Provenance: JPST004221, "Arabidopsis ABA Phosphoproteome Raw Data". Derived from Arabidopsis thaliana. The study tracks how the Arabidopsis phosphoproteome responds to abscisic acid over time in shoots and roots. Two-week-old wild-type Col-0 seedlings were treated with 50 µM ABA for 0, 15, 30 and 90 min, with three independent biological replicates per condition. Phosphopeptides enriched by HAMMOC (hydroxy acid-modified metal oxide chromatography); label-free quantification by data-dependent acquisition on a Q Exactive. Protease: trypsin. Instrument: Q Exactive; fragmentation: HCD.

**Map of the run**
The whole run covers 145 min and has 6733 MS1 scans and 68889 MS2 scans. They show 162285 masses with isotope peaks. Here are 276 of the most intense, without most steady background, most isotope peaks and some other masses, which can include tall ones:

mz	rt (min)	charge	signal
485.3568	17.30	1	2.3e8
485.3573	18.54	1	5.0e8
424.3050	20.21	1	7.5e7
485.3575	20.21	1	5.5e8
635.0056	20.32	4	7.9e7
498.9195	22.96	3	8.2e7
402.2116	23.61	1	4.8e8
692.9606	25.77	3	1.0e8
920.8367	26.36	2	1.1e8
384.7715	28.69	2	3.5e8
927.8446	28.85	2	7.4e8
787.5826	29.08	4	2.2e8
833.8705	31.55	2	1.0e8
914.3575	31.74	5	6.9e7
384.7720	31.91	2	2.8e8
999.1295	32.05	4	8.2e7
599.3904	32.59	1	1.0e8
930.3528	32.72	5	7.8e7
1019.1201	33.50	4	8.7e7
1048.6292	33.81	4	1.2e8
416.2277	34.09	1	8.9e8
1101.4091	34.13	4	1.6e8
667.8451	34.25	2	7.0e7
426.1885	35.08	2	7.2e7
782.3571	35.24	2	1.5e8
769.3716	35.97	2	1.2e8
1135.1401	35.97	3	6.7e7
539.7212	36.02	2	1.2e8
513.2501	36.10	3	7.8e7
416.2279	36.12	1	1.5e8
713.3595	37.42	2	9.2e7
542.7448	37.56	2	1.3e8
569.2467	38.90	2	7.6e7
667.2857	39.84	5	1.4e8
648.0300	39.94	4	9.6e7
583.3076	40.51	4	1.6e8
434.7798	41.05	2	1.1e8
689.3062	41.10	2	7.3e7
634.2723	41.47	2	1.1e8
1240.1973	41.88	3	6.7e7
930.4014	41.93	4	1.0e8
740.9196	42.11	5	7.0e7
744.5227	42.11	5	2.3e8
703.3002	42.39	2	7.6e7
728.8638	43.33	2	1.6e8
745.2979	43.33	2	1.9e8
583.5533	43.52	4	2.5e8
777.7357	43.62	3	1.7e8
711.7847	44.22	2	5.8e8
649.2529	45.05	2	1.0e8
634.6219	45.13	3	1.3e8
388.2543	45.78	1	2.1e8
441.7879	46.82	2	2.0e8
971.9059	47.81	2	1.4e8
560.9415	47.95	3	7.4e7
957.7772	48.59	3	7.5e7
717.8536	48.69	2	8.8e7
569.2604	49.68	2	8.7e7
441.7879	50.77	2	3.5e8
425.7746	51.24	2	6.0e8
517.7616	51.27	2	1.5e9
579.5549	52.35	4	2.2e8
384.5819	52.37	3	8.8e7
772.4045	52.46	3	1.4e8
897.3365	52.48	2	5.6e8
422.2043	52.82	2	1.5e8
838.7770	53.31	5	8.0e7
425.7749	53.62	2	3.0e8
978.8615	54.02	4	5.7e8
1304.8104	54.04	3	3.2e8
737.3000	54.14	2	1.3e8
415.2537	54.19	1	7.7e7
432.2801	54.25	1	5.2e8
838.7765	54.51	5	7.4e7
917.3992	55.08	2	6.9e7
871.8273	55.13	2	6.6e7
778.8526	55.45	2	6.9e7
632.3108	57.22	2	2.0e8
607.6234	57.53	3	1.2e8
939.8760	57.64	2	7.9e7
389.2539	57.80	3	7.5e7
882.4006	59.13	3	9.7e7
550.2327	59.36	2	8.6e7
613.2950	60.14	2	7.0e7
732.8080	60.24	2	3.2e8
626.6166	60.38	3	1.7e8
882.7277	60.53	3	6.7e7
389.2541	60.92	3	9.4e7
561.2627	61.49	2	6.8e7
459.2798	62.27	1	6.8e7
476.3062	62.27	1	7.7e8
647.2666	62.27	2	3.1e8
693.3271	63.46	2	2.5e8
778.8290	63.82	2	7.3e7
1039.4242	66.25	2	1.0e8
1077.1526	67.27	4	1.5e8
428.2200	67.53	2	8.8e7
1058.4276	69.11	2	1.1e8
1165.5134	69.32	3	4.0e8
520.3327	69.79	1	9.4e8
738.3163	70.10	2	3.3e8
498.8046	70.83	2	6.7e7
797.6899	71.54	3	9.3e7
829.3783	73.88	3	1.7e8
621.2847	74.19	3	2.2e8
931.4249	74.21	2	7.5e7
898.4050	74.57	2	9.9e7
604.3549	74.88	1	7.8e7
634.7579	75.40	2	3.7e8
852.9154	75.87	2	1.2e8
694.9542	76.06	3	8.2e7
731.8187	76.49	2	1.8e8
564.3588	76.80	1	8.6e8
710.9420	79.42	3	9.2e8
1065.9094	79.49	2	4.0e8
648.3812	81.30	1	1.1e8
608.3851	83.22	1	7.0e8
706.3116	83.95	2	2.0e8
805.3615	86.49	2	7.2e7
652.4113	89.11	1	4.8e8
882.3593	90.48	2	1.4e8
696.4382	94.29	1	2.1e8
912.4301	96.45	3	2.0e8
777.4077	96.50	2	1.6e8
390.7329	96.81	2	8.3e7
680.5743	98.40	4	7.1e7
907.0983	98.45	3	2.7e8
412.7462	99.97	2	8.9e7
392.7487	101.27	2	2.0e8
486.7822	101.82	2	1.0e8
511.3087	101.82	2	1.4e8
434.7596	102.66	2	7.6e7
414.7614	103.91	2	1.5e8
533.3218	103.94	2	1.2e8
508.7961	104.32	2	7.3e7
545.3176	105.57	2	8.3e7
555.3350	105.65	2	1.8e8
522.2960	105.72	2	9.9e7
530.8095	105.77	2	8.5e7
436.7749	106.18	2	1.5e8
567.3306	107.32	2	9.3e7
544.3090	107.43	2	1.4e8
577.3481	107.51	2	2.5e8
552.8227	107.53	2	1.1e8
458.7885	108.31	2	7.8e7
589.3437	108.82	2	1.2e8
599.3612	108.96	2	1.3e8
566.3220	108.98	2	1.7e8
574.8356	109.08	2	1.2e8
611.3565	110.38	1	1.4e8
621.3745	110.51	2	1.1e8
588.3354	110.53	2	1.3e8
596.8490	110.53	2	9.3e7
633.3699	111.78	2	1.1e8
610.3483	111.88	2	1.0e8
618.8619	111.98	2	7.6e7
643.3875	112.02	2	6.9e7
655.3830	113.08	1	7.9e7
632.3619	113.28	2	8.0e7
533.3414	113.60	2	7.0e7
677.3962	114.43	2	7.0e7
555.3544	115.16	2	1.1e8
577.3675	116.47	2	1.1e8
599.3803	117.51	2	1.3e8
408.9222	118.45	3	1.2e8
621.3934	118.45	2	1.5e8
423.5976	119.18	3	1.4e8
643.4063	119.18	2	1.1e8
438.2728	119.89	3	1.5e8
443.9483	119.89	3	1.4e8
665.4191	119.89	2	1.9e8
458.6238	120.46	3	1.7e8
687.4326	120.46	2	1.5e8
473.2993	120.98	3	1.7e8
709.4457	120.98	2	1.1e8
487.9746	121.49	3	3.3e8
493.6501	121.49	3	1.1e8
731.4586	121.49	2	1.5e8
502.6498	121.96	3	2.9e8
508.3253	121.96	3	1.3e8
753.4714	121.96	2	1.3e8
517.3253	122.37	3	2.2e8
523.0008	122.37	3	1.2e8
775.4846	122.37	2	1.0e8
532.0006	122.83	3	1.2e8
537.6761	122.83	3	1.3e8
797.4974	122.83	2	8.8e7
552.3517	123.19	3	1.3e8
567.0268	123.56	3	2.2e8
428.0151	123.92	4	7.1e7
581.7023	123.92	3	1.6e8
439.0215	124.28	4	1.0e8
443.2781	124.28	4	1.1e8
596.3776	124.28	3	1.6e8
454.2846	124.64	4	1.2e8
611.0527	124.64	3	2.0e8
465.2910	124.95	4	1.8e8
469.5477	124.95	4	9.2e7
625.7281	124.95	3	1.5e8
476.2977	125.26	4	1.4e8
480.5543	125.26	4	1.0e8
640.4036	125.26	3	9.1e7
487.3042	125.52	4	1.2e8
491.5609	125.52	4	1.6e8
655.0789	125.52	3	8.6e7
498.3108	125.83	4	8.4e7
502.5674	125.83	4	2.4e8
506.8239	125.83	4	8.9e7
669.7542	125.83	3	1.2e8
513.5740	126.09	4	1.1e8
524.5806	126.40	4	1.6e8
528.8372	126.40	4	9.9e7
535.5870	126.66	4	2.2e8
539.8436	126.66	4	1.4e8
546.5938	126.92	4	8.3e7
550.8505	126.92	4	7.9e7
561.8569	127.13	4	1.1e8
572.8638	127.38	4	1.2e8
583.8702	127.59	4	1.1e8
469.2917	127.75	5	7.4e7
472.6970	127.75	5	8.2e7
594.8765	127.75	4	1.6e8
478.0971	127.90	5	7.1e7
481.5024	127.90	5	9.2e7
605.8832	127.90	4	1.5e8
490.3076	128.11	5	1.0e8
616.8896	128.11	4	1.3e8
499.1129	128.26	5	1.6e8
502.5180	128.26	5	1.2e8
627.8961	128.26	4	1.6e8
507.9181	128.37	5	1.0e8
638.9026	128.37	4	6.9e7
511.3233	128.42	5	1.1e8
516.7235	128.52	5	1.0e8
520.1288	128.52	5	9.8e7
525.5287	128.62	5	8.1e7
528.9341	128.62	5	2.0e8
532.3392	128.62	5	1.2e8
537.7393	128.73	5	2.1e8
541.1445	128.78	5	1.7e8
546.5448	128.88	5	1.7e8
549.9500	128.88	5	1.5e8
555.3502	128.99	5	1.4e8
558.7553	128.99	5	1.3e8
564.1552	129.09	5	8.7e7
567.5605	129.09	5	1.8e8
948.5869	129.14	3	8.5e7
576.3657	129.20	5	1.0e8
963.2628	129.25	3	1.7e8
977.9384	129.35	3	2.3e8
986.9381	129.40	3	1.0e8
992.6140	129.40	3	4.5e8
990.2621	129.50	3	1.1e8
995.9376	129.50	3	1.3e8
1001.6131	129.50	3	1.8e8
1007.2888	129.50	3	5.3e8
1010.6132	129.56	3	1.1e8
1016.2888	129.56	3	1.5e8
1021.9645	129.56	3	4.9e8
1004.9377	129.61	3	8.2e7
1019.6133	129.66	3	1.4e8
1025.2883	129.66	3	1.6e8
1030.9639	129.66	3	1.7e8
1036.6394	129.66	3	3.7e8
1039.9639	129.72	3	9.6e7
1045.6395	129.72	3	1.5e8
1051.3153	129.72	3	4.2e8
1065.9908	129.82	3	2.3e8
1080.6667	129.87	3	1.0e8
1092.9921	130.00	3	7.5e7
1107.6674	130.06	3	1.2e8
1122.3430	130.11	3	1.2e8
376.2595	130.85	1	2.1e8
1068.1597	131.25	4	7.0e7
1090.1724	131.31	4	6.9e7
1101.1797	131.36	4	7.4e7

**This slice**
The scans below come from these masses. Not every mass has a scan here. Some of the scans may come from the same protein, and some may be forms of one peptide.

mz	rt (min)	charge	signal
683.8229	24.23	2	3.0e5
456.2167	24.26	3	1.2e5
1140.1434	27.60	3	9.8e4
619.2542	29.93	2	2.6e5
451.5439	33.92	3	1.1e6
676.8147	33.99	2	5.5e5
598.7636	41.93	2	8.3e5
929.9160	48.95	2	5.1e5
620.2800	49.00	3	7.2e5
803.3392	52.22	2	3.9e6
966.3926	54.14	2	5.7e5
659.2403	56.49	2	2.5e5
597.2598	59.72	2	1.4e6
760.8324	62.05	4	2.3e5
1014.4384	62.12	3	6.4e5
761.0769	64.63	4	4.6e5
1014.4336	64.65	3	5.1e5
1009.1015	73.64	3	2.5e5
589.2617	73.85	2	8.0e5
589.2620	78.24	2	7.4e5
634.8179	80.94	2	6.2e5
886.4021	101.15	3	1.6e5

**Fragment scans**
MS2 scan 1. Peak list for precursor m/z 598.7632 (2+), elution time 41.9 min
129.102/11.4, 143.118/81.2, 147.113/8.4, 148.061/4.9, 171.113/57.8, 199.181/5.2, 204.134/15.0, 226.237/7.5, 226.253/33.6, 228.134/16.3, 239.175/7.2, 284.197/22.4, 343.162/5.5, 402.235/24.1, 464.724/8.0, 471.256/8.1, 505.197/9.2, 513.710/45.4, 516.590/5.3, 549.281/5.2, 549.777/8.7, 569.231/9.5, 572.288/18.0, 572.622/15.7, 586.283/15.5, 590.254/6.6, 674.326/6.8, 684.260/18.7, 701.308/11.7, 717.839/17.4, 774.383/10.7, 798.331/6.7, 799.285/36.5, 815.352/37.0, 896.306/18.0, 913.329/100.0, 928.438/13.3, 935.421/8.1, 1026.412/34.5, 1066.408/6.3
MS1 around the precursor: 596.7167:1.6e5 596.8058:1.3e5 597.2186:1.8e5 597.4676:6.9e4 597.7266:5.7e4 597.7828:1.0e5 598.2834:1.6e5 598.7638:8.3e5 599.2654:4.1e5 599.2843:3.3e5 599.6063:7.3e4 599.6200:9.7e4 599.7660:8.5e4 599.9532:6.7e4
Match: GLLNDDS[+79.9663]PTGK
Match confidence: confident, 98%
Peaks accounted for:
mz,ion
913.329,y8
143.118,a2
171.113,b2
513.710,y9²⁺
815.352,y8-H3PO4
799.285,y7
1026.412,y9
402.235,y4
284.197,b3
684.260,y6
896.306,y8-NH3
228.134,internal LN
586.283,y6-H3PO4
204.134,y2
928.438,y9-H3PO4
701.308,y7-H3PO4
129.102,y1-H2O
569.231,y5
505.197,y9-NH3²⁺
549.777,prec-H3PO4²⁺
147.113,y1
471.256,y5-H3PO4
464.724,y9-H3PO4²⁺
590.254,prec-NH3²⁺
343.162,internal LND

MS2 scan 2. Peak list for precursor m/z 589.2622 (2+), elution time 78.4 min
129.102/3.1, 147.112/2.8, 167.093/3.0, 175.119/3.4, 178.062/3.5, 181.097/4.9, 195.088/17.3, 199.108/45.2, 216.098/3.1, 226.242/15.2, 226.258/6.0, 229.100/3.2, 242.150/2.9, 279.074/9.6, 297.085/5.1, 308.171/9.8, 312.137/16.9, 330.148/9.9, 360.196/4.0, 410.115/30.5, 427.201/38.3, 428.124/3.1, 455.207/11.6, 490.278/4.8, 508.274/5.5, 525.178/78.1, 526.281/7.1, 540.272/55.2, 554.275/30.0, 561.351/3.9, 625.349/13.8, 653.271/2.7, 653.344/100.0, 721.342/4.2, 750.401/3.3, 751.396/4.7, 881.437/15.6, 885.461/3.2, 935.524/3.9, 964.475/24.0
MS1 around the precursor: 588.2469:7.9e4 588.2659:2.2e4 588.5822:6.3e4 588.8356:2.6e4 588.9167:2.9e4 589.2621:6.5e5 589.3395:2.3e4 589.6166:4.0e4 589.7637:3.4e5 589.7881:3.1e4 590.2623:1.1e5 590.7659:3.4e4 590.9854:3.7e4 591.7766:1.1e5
Match: GHLM[+15.9949]VVPMT[+79.9663]P
Match confidence: confident, 99%
Peaks accounted for:
mz,ion
653.344,b6
525.178,y4
540.272,prec-H3PO4²⁺
199.108,y2-H3PO4
427.201,y4-H3PO4
410.115,y3-H2O
554.275,b5
964.475,b9-H3PO4
195.088,b2
881.437,b8
625.349,a6
455.207,b4
330.148,y3-H3PO4
308.171,b3
279.074,y2-H2O
526.281,a5
297.085,y2
490.278,b5-CH4SO
360.196,internal LM[+15.9949]V
750.401,b7
229.100,internal PM
885.461,y8-H3PO4
428.124,y3
167.093,a2

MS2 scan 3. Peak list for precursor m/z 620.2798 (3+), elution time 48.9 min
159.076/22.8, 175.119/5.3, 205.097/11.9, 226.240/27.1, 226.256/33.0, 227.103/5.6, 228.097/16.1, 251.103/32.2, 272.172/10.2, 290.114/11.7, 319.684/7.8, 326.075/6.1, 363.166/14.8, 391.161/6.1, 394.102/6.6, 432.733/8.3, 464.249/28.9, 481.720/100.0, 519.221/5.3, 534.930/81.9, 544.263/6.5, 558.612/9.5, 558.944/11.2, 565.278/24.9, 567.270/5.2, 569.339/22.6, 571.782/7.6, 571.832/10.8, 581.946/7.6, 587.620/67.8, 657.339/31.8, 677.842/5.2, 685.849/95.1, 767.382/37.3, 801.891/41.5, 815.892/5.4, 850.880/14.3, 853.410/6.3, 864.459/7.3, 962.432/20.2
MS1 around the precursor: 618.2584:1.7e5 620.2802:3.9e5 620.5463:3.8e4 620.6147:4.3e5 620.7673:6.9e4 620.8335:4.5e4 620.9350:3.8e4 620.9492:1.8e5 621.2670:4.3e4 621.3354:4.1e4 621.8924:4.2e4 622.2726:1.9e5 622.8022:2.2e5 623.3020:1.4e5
Match: SAS[+79.9663]YGALSDHQFSRPR
Match confidence: confident, 99%
Peaks accounted for:
mz,ion
685.849,y12²⁺
587.620,prec-H3PO4³⁺
801.891,y14-H3PO4²⁺
767.382,y13²⁺
657.339,y11²⁺
464.249,y7²⁺
565.278,y9²⁺
159.076,b2
228.097,b3-H3PO4
363.166,internal QFS
850.880,y14²⁺
272.172,y2
326.075,b3
391.161,b4-H3PO4
175.119,y1
519.221,b6-H3PO4

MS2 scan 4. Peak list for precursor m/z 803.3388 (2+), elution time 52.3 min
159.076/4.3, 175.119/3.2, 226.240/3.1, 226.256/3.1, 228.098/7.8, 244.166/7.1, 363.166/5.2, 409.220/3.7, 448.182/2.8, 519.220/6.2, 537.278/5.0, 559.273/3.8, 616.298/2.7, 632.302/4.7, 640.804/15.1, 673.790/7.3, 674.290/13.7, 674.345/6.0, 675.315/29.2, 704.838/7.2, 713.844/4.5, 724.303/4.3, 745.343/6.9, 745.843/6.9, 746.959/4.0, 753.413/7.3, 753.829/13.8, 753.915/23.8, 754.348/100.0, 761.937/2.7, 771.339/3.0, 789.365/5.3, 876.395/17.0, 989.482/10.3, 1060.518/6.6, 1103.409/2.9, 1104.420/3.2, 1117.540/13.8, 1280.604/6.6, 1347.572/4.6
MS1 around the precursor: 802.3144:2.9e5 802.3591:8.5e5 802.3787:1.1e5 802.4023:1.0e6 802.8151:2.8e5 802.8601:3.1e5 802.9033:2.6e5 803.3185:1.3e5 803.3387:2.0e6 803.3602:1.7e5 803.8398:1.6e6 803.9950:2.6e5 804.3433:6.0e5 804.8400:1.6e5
Compared with scan 3, the neutral mass is about 253.15 Da lighter. Shared peaks include that scan's b2 and y1. Shifted by that mass, divided by the ion's charge: that scan's y12²⁺ to 559.273 (y10²⁺ here), y13²⁺ to 640.804 (y11²⁺ here), y14²⁺ to 724.303 (y12²⁺ here).
Match: SAS[+79.9663]YGALSDHQFSR
Match confidence: confident, 99%
Peaks accounted for:
mz,ion
754.348,prec-H3PO4²⁺
675.315,y12-H3PO4²⁺
876.395,y7
640.804,y11²⁺
1117.540,y10
989.482,y8
228.098,b3-H3PO4
1280.604,y11
1060.518,y9
519.220,b6-H3PO4
789.365,y6
363.166,internal QFS
537.278,y4
632.302,b7-H3PO4
159.076,b2
724.303,y12²⁺
559.273,y10²⁺
409.220,y3
175.119,y1
448.182,b5-H3PO4

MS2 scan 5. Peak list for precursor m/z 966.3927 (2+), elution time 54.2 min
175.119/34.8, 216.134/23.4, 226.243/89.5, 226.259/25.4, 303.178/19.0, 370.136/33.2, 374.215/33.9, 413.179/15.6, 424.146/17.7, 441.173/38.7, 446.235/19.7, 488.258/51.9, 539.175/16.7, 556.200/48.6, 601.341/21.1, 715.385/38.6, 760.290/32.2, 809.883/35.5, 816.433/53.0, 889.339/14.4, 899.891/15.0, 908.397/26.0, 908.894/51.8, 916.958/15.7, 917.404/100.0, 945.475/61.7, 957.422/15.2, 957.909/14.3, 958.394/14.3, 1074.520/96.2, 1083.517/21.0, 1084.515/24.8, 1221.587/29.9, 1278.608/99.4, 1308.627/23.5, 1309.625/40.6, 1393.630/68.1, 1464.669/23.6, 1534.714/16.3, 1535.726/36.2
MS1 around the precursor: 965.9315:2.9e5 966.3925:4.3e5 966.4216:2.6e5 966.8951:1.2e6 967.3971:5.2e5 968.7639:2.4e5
Match: GS[+79.9663]ENADGFEETNLNAQR
Match confidence: confident, 99%
Peaks accounted for:
mz,ion
917.404,prec-H3PO4²⁺
1278.608,y11
1074.520,y9
1393.630,y12
945.475,y8
816.433,y7
488.258,y4
556.200,b6-H3PO4
441.173,b5-H3PO4
715.385,y6
175.119,y1
374.215,y3
370.136,b4-H3PO4
760.290,b8-H3PO4
1221.587,y10
1464.669,y13
601.341,y5
303.178,y2
889.339,b9-H3PO4

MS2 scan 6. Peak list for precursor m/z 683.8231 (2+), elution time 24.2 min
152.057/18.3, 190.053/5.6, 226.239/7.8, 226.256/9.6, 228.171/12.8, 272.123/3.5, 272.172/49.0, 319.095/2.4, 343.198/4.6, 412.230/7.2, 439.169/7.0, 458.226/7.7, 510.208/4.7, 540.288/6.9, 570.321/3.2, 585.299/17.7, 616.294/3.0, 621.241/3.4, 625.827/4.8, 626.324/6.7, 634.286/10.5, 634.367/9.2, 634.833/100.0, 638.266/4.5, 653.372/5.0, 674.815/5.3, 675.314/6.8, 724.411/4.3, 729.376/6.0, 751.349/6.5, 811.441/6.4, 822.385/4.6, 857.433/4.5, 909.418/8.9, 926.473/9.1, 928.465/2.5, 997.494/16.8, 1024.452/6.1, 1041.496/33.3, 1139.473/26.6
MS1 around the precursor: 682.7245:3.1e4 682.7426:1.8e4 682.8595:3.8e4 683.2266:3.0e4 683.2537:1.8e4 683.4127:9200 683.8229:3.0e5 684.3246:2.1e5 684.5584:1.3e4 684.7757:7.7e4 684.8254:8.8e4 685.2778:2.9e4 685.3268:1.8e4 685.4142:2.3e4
Match: VKDDSALQAS[+79.9663]PR
Match confidence: confident, 99%
Peaks accounted for:
mz,ion
634.833,prec-H3PO4²⁺
272.172,y2
1041.496,y10-H3PO4
1139.473,y10
585.299,y11-H3PO4²⁺
997.494,b10-H3PO4
228.171,b2
634.286,y11²⁺
926.473,y9-H3PO4
909.418,y8
458.226,b4
412.230,y4-H3PO4
439.169,y3
540.288,y5-H3PO4
675.314,prec-NH3²⁺
751.349,y6
811.441,y8-H3PO4
1024.452,y9
729.376,b7
674.815,prec-H2O²⁺
653.372,y6-H3PO4
510.208,y4
343.198,b3
822.385,y7
638.266,y5
857.433,b8
724.411,y7-H3PO4
621.241,y5-NH3
616.294,b6
928.465,b9

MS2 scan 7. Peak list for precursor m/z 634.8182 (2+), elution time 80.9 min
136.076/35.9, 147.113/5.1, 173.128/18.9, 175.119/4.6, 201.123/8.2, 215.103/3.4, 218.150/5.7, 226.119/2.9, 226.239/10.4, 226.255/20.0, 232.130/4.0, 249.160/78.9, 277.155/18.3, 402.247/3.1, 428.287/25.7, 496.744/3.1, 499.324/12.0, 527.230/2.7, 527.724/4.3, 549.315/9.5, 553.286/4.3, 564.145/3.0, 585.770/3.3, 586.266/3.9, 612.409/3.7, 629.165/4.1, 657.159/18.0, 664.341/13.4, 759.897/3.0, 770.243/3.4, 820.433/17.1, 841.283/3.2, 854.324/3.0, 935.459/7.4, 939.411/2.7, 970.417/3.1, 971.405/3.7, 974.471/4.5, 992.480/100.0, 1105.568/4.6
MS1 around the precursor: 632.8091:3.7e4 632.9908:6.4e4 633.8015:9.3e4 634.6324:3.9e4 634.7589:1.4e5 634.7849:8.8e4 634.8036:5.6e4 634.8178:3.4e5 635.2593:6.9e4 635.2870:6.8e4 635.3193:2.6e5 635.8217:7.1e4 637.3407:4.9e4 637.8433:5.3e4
Match: YIGN[+0.9840]GVDFLNR
Match confidence: confident, 99%
Peaks accounted for:
mz,ion
992.480,y9
249.160,a2
136.076,immonium Y
277.155,b2
820.433,y7
664.341,y5
549.315,y4
935.459,y8
1105.568,y10
175.119,y1
974.471,y9-H2O
553.286,y10²⁺
215.103,internal VD
402.247,y3
496.744,y9²⁺

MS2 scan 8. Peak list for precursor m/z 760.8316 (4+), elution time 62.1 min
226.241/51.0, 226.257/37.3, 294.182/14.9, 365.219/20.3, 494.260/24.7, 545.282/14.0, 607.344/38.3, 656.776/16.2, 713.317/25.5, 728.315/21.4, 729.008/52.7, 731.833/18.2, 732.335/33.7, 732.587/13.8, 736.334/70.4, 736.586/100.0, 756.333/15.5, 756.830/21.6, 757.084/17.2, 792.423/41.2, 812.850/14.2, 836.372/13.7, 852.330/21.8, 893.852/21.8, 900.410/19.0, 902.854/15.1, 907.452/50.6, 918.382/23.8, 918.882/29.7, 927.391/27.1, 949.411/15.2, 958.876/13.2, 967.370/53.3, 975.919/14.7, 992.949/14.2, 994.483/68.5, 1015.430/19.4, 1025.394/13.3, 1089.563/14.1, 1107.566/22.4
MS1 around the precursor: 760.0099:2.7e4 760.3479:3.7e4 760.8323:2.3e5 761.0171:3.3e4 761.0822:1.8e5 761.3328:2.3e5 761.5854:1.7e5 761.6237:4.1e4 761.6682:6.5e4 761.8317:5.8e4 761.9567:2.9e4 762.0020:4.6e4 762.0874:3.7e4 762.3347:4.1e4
Match: KSNENGDT[+79.9663]PNHPM[+15.9949]GQTELSDGQLEAFK
Match confidence: likely, 65%
Close rivals: KS[+79.9663]NENGDTPNHPM[+15.9949]GQTELSDGQLEAFK, unlikely, 25%
The doubt is over which residue is modified.
Peaks accounted for, assuming the first:
mz,ion
736.586,prec-H3PO4⁴⁺ iso1
736.334,prec-H3PO4⁴⁺
994.483,y9
967.370,b17²⁺
907.452,y8
792.423,y7
607.344,y5
918.882,b17-H3PO4²⁺ iso1
494.260,y4
918.382,b17-H3PO4²⁺
1107.566,y10
852.330,b15²⁺
893.852,b16-H2O²⁺
365.219,y3
756.333,prec-H2O⁴⁺
902.854,b16²⁺
294.182,y2
1089.563,y10-H2O
545.282,y10-H2O²⁺

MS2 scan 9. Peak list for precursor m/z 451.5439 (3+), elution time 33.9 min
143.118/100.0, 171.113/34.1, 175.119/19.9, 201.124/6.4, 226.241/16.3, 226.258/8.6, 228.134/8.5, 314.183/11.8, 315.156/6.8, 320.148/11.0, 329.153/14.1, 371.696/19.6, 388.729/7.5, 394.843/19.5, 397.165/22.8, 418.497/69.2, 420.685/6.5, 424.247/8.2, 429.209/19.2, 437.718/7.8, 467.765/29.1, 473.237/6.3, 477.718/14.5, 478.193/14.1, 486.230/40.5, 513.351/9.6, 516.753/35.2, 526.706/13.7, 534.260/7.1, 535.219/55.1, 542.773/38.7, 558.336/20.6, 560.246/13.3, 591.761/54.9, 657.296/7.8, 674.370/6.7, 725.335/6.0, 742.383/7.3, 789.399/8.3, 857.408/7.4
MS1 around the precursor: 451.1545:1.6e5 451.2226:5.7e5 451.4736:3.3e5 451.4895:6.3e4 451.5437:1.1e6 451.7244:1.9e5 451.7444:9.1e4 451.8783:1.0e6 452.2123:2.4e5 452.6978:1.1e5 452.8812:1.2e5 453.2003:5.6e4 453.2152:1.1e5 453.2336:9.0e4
Relative to scan 1, the neutral mass is about 156.10 Da heavier. The peaks in common include scan 1's b2. Moved by the same mass, divided by the ion's charge: scan 1's y4 to 558.336 (y5 here), y5 to 725.335 (y6 here), y9²⁺ to 591.761 (y10²⁺ here).
Match: GLLNDDS[+79.9663]PTGKR
Match confidence: confident, 99%
Peaks accounted for:
mz,ion
143.118,a2
535.219,y9²⁺
591.761,y10²⁺
486.230,y9-H3PO4²⁺
542.773,y10-H3PO4²⁺
171.113,b2
558.336,y5
175.119,y1
371.696,y7-H3PO4²⁺
394.843,y10³⁺
429.209,y8-H3PO4²⁺
478.193,y8²⁺
526.706,y9-NH3²⁺
314.183,y6-H3PO4²⁺
228.134,internal LN
857.408,y8-H3PO4
742.383,y7-H3PO4
420.685,y7²⁺
725.335,y6

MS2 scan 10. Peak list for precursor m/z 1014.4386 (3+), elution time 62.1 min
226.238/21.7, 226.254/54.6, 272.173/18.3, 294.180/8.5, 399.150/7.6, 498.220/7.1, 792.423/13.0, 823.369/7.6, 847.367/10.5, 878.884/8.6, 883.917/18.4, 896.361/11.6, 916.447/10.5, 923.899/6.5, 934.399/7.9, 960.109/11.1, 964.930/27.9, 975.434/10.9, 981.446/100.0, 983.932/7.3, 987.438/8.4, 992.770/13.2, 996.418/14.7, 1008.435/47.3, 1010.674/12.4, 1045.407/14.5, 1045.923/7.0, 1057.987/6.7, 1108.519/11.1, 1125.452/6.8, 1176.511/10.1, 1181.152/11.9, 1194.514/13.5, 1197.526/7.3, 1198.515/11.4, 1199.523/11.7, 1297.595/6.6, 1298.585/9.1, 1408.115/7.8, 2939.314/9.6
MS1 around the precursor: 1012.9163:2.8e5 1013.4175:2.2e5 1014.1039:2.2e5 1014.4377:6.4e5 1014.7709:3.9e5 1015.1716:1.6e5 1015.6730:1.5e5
Match: KSNENGDTPNHPM[+15.9949]GQTELS[+79.9663]DGQLEAFK with an M+1 precursor
Match confidence: unlikely, 35%
Close rivals: KS[+79.9663]NENGDTPNHPM[+15.9949]GQTELSDGQLEAFK with an M+1 precursor, unlikely, 15%
The doubt is over which residue is modified.
Peaks accounted for, assuming the first:
mz,ion
981.446,prec-H3PO4³⁺
1008.435,prec-NH3³⁺
1194.514,b11
992.770,prec-CH4SO³⁺
792.423,y7
1176.511,b11-H2O
294.180,y2
983.932,b18²⁺
923.899,y16²⁺

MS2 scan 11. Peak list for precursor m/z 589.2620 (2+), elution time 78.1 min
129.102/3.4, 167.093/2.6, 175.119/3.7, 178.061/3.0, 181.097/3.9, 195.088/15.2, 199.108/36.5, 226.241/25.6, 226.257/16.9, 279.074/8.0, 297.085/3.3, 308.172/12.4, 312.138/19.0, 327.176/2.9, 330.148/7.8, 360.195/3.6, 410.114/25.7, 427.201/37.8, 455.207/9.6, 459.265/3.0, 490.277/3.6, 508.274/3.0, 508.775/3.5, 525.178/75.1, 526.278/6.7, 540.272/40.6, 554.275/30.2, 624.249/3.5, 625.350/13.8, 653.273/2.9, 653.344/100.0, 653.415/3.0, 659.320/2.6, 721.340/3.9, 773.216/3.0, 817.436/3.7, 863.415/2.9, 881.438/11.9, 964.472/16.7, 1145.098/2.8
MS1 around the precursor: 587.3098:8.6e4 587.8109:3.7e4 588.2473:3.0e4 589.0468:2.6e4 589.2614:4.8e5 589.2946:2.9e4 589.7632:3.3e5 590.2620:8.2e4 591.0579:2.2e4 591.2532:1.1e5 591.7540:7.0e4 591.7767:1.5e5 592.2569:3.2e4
Same precursor as scan 2 and at about the same time. Shared peaks include scan 2's b2, b3, b4, b5, b6, b8, y2 and y4.
Match: GHLM[+15.9949]VVPMT[+79.9663]P
Match confidence: confident, 99%
Peaks accounted for:
mz,ion
653.344,b6
525.178,y4
540.272,prec-H3PO4²⁺
427.201,y4-H3PO4
199.108,y2-H3PO4
554.275,b5
410.114,y3-H2O
964.472,b9-H3PO4
195.088,b2
625.350,a6
308.172,b3
881.438,b8
455.207,b4
279.074,y2-H2O
330.148,y3-H3PO4
526.278,a5
817.436,b8-CH4SO
490.277,b5-CH4SO
360.195,internal LM[+15.9949]V
624.249,y5
297.085,y2
459.265,internal LM[+15.9949]VV
327.176,b6²⁺
167.093,a2

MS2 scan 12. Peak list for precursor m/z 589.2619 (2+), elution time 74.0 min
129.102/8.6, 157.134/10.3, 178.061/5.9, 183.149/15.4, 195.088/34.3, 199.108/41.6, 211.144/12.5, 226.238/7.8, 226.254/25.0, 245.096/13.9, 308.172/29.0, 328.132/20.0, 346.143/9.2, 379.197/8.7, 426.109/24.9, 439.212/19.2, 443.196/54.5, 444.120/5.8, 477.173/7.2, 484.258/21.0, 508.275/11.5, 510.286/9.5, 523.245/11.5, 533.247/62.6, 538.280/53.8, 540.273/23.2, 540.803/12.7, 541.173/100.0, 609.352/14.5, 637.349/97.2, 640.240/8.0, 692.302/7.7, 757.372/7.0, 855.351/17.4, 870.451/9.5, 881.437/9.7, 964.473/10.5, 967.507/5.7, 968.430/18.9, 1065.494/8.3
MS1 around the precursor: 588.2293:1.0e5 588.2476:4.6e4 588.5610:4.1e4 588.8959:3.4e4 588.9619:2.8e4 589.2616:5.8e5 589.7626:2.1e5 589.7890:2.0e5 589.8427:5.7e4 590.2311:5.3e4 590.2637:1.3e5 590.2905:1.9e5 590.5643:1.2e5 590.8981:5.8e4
The same precursor as scan 11, but 4 min earlier. A modification may sit on another residue here, which would move the fragments between the two sites. Recurring here: scan 11's b2, b3 and b8.
Match: GHLMVVPM[+15.9949]T[+79.9663]P
Match confidence: confident, 99%
Peaks accounted for:
mz,ion
541.173,y4
637.349,b6
443.196,y4-H3PO4
538.280,b5
199.108,y2-H3PO4
195.088,b2
308.172,b3
426.109,y3-H2O
540.273,prec-H3PO4²⁺
439.212,b4
609.352,a6
245.096,internal PM[+15.9949]
964.473,b9-H3PO4
881.437,b8
510.286,a5
346.143,y3-H3PO4
640.240,y5
477.173,y4-CH4SO
444.120,y3

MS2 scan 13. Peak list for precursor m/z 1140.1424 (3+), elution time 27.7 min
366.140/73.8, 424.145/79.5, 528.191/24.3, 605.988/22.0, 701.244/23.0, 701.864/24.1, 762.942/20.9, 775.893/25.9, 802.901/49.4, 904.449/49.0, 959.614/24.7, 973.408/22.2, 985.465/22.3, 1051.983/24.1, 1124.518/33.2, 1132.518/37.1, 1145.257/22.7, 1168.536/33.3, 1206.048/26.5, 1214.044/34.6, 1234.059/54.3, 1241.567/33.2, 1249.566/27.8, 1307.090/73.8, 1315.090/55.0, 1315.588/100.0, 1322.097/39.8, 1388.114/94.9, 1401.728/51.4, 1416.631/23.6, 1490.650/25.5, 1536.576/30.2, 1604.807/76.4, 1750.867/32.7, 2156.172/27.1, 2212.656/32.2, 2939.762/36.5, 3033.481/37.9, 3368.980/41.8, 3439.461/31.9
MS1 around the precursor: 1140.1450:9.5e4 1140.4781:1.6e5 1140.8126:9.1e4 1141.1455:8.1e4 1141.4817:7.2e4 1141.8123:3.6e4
Match: unknown

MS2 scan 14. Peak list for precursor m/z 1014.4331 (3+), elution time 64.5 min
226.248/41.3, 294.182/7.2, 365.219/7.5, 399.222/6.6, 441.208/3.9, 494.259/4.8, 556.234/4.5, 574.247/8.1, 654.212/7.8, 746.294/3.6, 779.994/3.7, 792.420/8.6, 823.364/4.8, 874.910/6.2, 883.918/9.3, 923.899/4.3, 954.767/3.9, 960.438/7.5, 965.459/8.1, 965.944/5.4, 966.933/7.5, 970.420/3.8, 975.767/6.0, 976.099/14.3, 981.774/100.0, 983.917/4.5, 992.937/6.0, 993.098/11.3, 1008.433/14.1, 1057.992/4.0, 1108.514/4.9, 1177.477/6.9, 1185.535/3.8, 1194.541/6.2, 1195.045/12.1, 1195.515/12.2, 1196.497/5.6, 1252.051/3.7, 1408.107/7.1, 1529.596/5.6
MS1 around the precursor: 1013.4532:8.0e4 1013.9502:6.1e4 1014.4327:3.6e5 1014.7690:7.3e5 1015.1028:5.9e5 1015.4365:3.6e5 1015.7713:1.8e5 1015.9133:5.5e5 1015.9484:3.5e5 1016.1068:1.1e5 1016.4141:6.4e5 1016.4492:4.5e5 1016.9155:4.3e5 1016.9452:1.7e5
Match: KS[+79.9663]NEN[+0.9840]GDTPNHPM[+15.9949]GQTELSDGQLEAFK
Match confidence: probable, 90%
Peaks accounted for:
mz,ion
981.774,prec-H3PO4³⁺
1008.433,prec-H2O³⁺
1195.045,y22²⁺ iso1
993.098,prec-CH4SO³⁺
883.918,y16²⁺
792.420,y7
654.212,b5
365.219,y3
294.182,y2
1408.107,y26-H3PO4²⁺
1177.477,b11-H3PO4
1194.541,y22²⁺
874.910,y16-H2O²⁺
1108.514,y20²⁺
494.259,y4
556.234,b5-H3PO4
1057.992,y19²⁺
441.208,b4-H3PO4
1185.535,y22-H2O²⁺
1252.051,y23²⁺

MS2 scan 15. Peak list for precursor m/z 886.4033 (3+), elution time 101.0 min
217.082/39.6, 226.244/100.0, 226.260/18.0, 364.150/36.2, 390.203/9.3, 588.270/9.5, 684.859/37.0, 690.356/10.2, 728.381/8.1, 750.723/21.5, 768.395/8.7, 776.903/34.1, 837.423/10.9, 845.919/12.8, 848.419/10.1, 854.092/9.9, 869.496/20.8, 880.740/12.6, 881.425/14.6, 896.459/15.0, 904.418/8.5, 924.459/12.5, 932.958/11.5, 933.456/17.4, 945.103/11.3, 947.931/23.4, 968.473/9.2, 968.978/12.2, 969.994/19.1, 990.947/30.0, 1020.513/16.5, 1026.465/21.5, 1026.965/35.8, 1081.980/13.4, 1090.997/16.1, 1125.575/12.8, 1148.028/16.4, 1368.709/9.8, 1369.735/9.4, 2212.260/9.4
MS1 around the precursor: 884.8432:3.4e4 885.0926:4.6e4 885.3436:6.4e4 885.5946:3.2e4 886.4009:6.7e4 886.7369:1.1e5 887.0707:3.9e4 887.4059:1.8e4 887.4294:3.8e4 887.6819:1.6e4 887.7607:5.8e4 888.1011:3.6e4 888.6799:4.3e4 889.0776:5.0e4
Match: SEFLEASSSS[+79.9663]PSPPLHSFPSSFPR
Match confidence: possible, 50%
Close rivals: SEFLEASSS[+79.9663]SPSPPLHSFPSSFPR, unlikely, 15%; SEFLEASS[+79.9663]SSPSPPLHSFPSSFPR, unlikely, 10%; SEFLEAS[+79.9663]SSSPSPPLHSFPSSFPR, unlikely, 10%
The doubt is over which residue is modified.
Peaks accounted for, assuming the first:
mz,ion
217.082,b2
684.859,y12²⁺
364.150,b3
1026.965,y19²⁺ iso1
776.903,y14²⁺
990.947,y18²⁺
1026.465,y19²⁺
1090.997,y20²⁺
1081.980,y20-H2O²⁺
880.740,prec-NH3³⁺
924.459,y8
837.423,y7
690.356,y6
1368.709,y12
588.270,b5-H2O
390.203,internal EFL
768.395,y14-NH3²⁺
728.381,y13²⁺

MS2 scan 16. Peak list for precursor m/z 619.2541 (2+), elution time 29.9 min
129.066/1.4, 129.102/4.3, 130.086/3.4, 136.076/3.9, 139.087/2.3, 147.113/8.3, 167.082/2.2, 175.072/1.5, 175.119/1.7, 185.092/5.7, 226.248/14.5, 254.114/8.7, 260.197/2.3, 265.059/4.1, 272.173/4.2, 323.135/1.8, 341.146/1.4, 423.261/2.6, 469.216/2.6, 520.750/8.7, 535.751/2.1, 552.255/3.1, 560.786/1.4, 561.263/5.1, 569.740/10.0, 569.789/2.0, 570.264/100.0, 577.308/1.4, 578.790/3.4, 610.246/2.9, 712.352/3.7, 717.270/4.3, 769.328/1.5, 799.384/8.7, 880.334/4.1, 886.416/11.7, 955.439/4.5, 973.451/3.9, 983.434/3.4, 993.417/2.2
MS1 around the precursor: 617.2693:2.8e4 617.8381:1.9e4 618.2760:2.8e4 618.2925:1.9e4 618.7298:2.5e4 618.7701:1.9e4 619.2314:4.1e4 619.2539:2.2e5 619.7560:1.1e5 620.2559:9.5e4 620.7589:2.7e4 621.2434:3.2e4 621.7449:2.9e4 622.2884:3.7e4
Match: S[+79.9663]PSSSSSDYIK
Match confidence: confident, 99%
Peaks accounted for:
mz,ion
570.264,prec-H3PO4²⁺
886.416,y8
799.384,y7
254.114,b3-H3PO4
147.113,y1
185.092,internal PS
955.439,y9-H2O
129.102,y1-H2O
717.270,b8-H3PO4
880.334,b9-H3PO4
265.059,b2
136.076,immonium Y
973.451,y9
712.352,y6
130.086,y1-NH3
610.246,prec-H2O²⁺
423.261,y3
260.197,y2
167.082,b2-H3PO4
993.417,b10-H3PO4
535.751,y10²⁺
175.072,internal SS
341.146,b4-H3PO4

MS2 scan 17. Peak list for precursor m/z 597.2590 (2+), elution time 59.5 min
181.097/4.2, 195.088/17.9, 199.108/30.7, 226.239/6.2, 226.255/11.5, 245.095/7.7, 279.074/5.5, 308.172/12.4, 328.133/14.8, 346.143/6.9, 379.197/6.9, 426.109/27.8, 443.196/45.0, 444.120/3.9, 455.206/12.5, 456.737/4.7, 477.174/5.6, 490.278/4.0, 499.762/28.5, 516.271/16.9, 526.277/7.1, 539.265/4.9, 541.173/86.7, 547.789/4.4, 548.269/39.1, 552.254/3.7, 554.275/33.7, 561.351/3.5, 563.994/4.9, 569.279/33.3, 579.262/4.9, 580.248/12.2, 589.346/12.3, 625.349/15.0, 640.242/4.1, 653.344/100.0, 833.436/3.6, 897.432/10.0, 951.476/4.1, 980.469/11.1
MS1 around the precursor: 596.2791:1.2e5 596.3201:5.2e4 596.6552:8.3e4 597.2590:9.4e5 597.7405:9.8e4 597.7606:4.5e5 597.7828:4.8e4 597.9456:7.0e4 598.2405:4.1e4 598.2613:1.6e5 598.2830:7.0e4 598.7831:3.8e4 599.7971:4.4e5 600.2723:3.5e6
Against scan 2, this peptide measures about 15.99 Da heavier. Shared peaks include that scan's b2, b3, b4, b5 and b6. Shifted by that mass: that scan's b8 to 897.432, y3 to 444.120, y4 to 541.173.
Match: GHLM[+15.9949]VVPM[+15.9949]T[+79.9663]P
Match confidence: confident, 99%
Peaks accounted for:
mz,ion
653.344,b6
541.173,y4
443.196,y4-H3PO4
548.269,prec-H3PO4²⁺
554.275,b5
199.108,y2-H3PO4
426.109,y3-H2O
195.088,b2
625.349,a6
455.206,b4
308.172,b3
589.346,b6-CH4SO
980.469,b9-H3PO4
897.432,b8
245.095,internal PM[+15.9949]
526.277,a5
346.143,y3-H3PO4
477.174,y4-CH4SO
279.074,y2-H2O
640.242,y5
490.278,b5-CH4SO
444.120,y3
833.436,b8-CH4SO

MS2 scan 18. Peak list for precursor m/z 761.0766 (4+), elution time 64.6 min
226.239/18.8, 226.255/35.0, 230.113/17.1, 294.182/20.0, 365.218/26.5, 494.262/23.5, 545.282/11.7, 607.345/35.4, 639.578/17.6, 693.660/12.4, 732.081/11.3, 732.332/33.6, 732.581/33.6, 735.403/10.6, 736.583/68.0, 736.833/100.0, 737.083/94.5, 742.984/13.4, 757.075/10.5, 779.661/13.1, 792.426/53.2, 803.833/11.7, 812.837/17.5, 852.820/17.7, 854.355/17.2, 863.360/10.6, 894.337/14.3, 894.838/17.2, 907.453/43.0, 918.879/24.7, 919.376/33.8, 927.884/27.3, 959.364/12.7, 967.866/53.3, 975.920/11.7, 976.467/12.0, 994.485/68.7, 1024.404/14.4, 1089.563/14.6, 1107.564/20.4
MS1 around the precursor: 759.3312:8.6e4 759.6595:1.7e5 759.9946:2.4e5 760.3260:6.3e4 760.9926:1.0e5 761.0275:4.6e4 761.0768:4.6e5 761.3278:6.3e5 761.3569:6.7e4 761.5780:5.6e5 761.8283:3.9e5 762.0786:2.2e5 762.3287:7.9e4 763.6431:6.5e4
The same neutral mass as scan 14, in a different charge state and at about the same time. A modification may sit on another residue here, which would move the fragments between the two sites. Recurring here: that scan's y2, y3, y4 and y7.
Match: KSNEN[+0.9840]GDT[+79.9663]PNHPM[+15.9949]GQTELSDGQLEAFK
Match confidence: likely, 65%
Close rivals: KSNENGDT[+79.9663]PN[+0.9840]HPM[+15.9949]GQTELSDGQLEAFK, unlikely, 10%; KSN[+0.9840]ENGDT[+79.9663]PNHPM[+15.9949]GQTELSDGQLEAFK, unlikely, 10%
Peaks accounted for, assuming the first:
mz,ion
736.833,prec-H3PO4⁴⁺ iso1
737.083,prec-H3PO4⁴⁺ iso2
994.485,y9
736.583,prec-H3PO4⁴⁺
967.866,b17²⁺
792.426,y7
907.453,y8
607.345,y5
919.376,b17-H3PO4²⁺ iso1
365.218,y3
918.879,b17-H3PO4²⁺
494.262,y4
1107.564,y10
294.182,y2
852.820,b15²⁺
894.838,b16-NH3²⁺
854.355,b16-H3PO4²⁺
230.113,b4²⁺
1089.563,y10-H2O
1024.404,b18²⁺
894.337,b16-H2O²⁺
976.467,y9-H2O
545.282,y10-H2O²⁺
803.833,b15-H3PO4²⁺
735.403,y6

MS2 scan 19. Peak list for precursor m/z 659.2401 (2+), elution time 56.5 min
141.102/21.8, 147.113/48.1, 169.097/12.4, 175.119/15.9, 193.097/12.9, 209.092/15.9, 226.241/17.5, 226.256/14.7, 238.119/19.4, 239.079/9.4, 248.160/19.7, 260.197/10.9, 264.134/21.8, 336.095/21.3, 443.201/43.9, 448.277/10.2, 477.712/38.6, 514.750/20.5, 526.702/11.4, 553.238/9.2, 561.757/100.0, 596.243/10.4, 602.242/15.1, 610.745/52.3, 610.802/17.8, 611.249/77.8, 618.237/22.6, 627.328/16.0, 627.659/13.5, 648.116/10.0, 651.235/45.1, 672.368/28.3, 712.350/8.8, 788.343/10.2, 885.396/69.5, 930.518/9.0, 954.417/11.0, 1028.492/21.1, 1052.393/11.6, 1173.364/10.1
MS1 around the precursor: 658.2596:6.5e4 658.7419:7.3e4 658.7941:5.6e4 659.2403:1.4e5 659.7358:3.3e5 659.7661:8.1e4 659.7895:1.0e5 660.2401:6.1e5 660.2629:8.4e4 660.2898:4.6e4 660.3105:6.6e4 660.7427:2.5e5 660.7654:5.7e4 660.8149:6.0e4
Match: S[+79.9663]PSS[+79.9663]SSSDYIK
Match confidence: possible, 40%
Close rivals: S[+79.9663]PS[+79.9663]SSSSDYIK, unlikely, 30%; S[+79.9663]PSSS[+79.9663]SSDYIK, unlikely, 15%
The doubt is over which residue is modified.
Peaks accounted for, assuming the first:
mz,ion
147.113,y1
260.197,y2
712.350,y6

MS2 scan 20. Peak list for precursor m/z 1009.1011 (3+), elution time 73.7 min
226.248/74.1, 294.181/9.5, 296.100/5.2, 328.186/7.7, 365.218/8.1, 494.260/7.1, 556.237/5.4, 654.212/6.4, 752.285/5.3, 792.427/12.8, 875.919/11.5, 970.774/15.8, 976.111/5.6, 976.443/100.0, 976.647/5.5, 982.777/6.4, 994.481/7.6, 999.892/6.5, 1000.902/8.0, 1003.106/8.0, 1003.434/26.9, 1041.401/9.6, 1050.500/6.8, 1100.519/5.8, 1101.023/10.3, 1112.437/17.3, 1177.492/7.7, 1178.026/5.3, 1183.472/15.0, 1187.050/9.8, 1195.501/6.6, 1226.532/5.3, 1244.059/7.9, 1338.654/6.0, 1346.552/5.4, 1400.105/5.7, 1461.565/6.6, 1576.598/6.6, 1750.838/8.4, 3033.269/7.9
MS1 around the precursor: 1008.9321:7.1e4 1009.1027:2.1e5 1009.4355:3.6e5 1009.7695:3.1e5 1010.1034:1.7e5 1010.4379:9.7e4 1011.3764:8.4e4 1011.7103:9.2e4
Against scan 14, the neutral mass is about 16.00 Da lighter. The peaks in common include that scan's b5, y2, y3, y4 and y7. Moved by the same mass, divided by the ion's charge: that scan's y16²⁺ to 875.919, y20²⁺ to 1100.519, y23²⁺ to 1244.059.
Match: KS[+79.9663]NEN[+0.9840]GDTPNHPMGQTELSDGQLEAFK
Match confidence: probable, 90%
Peaks accounted for:
mz,ion
976.443,prec-H3PO4³⁺
792.427,y7
875.919,y16²⁺
1101.023,y20²⁺ iso1
294.181,y2
1750.838,y16
365.218,y3
1244.059,y23²⁺
1177.492,b11-H3PO4
994.481,y9
494.260,y4
654.212,b5
1100.519,y20²⁺
1400.105,y26-H3PO4²⁺
556.237,b5-H3PO4
752.285,b13²⁺
1178.026,y22-NH3²⁺
296.100,b2

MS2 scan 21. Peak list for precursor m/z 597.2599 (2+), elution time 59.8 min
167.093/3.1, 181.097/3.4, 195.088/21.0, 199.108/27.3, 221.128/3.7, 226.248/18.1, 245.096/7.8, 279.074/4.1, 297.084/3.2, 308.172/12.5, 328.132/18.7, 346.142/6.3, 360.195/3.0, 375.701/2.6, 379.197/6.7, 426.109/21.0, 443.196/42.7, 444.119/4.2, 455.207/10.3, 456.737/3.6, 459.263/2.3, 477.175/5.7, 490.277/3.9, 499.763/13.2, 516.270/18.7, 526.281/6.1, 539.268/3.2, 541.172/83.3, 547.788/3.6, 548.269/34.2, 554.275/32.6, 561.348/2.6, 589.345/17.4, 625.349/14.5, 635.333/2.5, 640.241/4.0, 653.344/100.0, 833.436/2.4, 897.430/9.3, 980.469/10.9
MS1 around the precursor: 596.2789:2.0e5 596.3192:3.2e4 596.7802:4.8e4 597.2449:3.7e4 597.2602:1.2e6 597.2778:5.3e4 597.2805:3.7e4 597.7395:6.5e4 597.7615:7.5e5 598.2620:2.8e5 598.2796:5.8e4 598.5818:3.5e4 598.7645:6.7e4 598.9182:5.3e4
Same precursor as scan 17 and at about the same time. Recurring here: that scan's b3, b4, b5, b6, b8, y3, y4 and y5.
Match: GHLM[+15.9949]VVPM[+15.9949]T[+79.9663]P
Match confidence: confident, 99%
Peaks accounted for:
mz,ion
653.344,b6
541.172,y4
443.196,y4-H3PO4
548.269,prec-H3PO4²⁺
554.275,b5
199.108,y2-H3PO4
426.109,y3-H2O
195.088,b2
589.345,b6-CH4SO
625.349,a6
308.172,b3
980.469,b9-H3PO4
455.207,b4
897.430,b8
245.096,internal PM[+15.9949]
346.142,y3-H3PO4
526.281,a5
477.175,y4-CH4SO
444.119,y3
279.074,y2-H2O
640.241,y5
490.277,b5-CH4SO
297.084,y2
167.093,a2
360.195,internal LM[+15.9949]V
375.701,b7²⁺
635.333,b6-H2O
833.436,b8-CH4SO
459.263,internal LM[+15.9949]VV

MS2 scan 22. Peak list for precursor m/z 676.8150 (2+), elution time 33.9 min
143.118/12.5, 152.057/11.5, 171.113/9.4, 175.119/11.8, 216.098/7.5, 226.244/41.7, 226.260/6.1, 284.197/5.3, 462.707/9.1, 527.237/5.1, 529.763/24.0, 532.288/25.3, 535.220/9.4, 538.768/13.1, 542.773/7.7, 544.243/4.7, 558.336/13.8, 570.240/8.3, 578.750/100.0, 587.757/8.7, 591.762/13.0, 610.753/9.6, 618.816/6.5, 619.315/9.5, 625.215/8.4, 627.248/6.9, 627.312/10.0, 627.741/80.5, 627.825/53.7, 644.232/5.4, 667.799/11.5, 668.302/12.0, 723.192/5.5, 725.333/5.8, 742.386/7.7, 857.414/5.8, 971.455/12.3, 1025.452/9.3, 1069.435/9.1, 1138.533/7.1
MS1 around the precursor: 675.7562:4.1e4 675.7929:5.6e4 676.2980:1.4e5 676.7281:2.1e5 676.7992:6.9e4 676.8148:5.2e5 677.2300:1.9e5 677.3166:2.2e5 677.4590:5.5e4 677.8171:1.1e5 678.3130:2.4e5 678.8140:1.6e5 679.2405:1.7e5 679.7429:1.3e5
Same neutral mass as scan 9, in a different charge state and at about the same time. The peaks in common include scan 9's b2, y1, y5, y6, y9²⁺ and y10²⁺.
Match: GLLNDDS[+79.9663]PTGKR
Match confidence: confident, 99%
Peaks accounted for:
mz,ion
627.825,prec-H3PO4²⁺
558.336,y5
591.762,y10²⁺
143.118,a2
971.455,y9-H3PO4
668.302,prec-NH3²⁺
175.119,y1
535.220,y9²⁺
171.113,b2
1069.435,y9
742.386,y7-H3PO4
542.773,y10-H3PO4²⁺
857.414,y8-H3PO4
725.333,y6
284.197,b3

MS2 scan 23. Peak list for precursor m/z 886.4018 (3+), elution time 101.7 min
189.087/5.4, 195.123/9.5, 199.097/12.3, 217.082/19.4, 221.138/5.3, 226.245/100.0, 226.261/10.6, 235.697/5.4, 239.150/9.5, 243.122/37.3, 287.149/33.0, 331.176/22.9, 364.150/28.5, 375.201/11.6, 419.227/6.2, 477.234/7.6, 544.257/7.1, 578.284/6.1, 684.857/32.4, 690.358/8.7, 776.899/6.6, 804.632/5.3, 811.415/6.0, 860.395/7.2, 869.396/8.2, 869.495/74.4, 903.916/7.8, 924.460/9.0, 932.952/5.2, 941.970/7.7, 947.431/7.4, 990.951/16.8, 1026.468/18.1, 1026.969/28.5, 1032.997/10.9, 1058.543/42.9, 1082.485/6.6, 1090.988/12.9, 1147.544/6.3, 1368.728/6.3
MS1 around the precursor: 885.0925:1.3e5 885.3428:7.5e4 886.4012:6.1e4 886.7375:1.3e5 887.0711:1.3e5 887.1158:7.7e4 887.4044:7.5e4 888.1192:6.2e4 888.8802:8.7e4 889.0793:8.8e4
Match: SEFLEASSSS[+79.9663]PSPPLHSFPSSFPR
Match confidence: probable, 95%
Peaks accounted for:
mz,ion
684.857,y12²⁺
1026.969,y19²⁺ iso1
364.150,b3
217.082,b2
1026.468,y19²⁺
990.951,y18²⁺
1090.988,y20²⁺
924.460,y8
690.358,y6
903.916,y16²⁺
477.234,b4
947.431,y17²⁺
860.395,y15²⁺
776.899,y14²⁺
811.415,y15-H3PO4²⁺
189.087,a2

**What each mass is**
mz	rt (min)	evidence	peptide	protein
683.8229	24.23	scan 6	VKDDSALQAS[+79.9663]PR	KLCR2
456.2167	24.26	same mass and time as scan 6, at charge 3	VKDDSALQAS[+79.9663]PR	KLCR2
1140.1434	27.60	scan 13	unlabelled	-
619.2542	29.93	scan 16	S[+79.9663]PSSSSSDYIK	SNX2A
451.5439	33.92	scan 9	GLLNDDS[+79.9663]PTGKR	At4g09580
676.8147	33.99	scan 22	GLLNDDS[+79.9663]PTGKR	At4g09580
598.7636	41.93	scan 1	GLLNDDS[+79.9663]PTGK	At4g09580
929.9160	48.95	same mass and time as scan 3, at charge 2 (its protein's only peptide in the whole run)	SAS[+79.9663]YGALSDHQFSRPR	MTHFR2 (rests on one peptide)
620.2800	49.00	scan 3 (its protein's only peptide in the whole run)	SAS[+79.9663]YGALSDHQFSRPR	MTHFR2 (rests on one peptide)
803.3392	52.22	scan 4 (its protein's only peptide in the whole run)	SAS[+79.9663]YGALSDHQFSR	MTHFR2 (rests on one peptide)
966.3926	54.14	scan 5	GS[+79.9663]ENADGFEETNLNAQR	SNX2A
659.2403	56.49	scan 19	S[+79.9663]PSS[+79.9663]SSSDYIK (site uncertain)	SNX2A
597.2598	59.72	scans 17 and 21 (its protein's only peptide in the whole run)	GHLM[+15.9949]VVPM[+15.9949]T[+79.9663]P	At4g01440 (rests on one peptide)
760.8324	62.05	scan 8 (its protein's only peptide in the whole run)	KSNENGDT[+79.9663]PNHPM[+15.9949]GQTELSDGQLEAFK (site uncertain)	NAA15 (rests on one peptide)
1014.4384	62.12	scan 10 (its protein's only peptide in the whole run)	KSNENGDTPNHPM[+15.9949]GQTELS[+79.9663]DGQLEAFK with an M+1 precursor (only a guess)	NAA15, if the peptide is right (rests on one peptide)
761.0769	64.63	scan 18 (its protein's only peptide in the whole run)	KSNEN[+0.9840]GDT[+79.9663]PNHPM[+15.9949]GQTELSDGQLEAFK (uncertain)	NAA15 (rests on one peptide)
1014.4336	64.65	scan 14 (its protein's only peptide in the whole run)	KS[+79.9663]NEN[+0.9840]GDTPNHPM[+15.9949]GQTELSDGQLEAFK	NAA15 (rests on one peptide)
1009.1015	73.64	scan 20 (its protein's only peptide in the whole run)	KS[+79.9663]NEN[+0.9840]GDTPNHPMGQTELSDGQLEAFK	NAA15 (rests on one peptide)
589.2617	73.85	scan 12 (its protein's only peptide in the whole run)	GHLMVVPM[+15.9949]T[+79.9663]P	At4g01440 (rests on one peptide)
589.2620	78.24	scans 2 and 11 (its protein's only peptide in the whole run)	GHLM[+15.9949]VVPMT[+79.9663]P	At4g01440 (rests on one peptide)
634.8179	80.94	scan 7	YIGN[+0.9840]GVDFLNR	SUS1
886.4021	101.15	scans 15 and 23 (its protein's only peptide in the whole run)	SEFLEASSSS[+79.9663]PSPPLHSFPSSFPR	MTX1 (rests on one peptide)

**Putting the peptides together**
- Scans 1, 9 and 22: 2 peptides of Uncharacterized membrane protein At4g09580 (At4g09580, Q8L586). These scans cover residues 31-42 of its 287 residues.
- Scans 3 and 4: 2 peptides of Methylenetetrahydrofolate reductase (NADH) 2 (MTHFR2, O80585). These scans cover residues 359-374 of its 594 residues.
- Scans 5, 16 and 19: 2 peptides of Sorting nexin 2A (SNX2A, Q8L5Z7). These scans cover residues 3-19 and 144-154 of its 587 residues.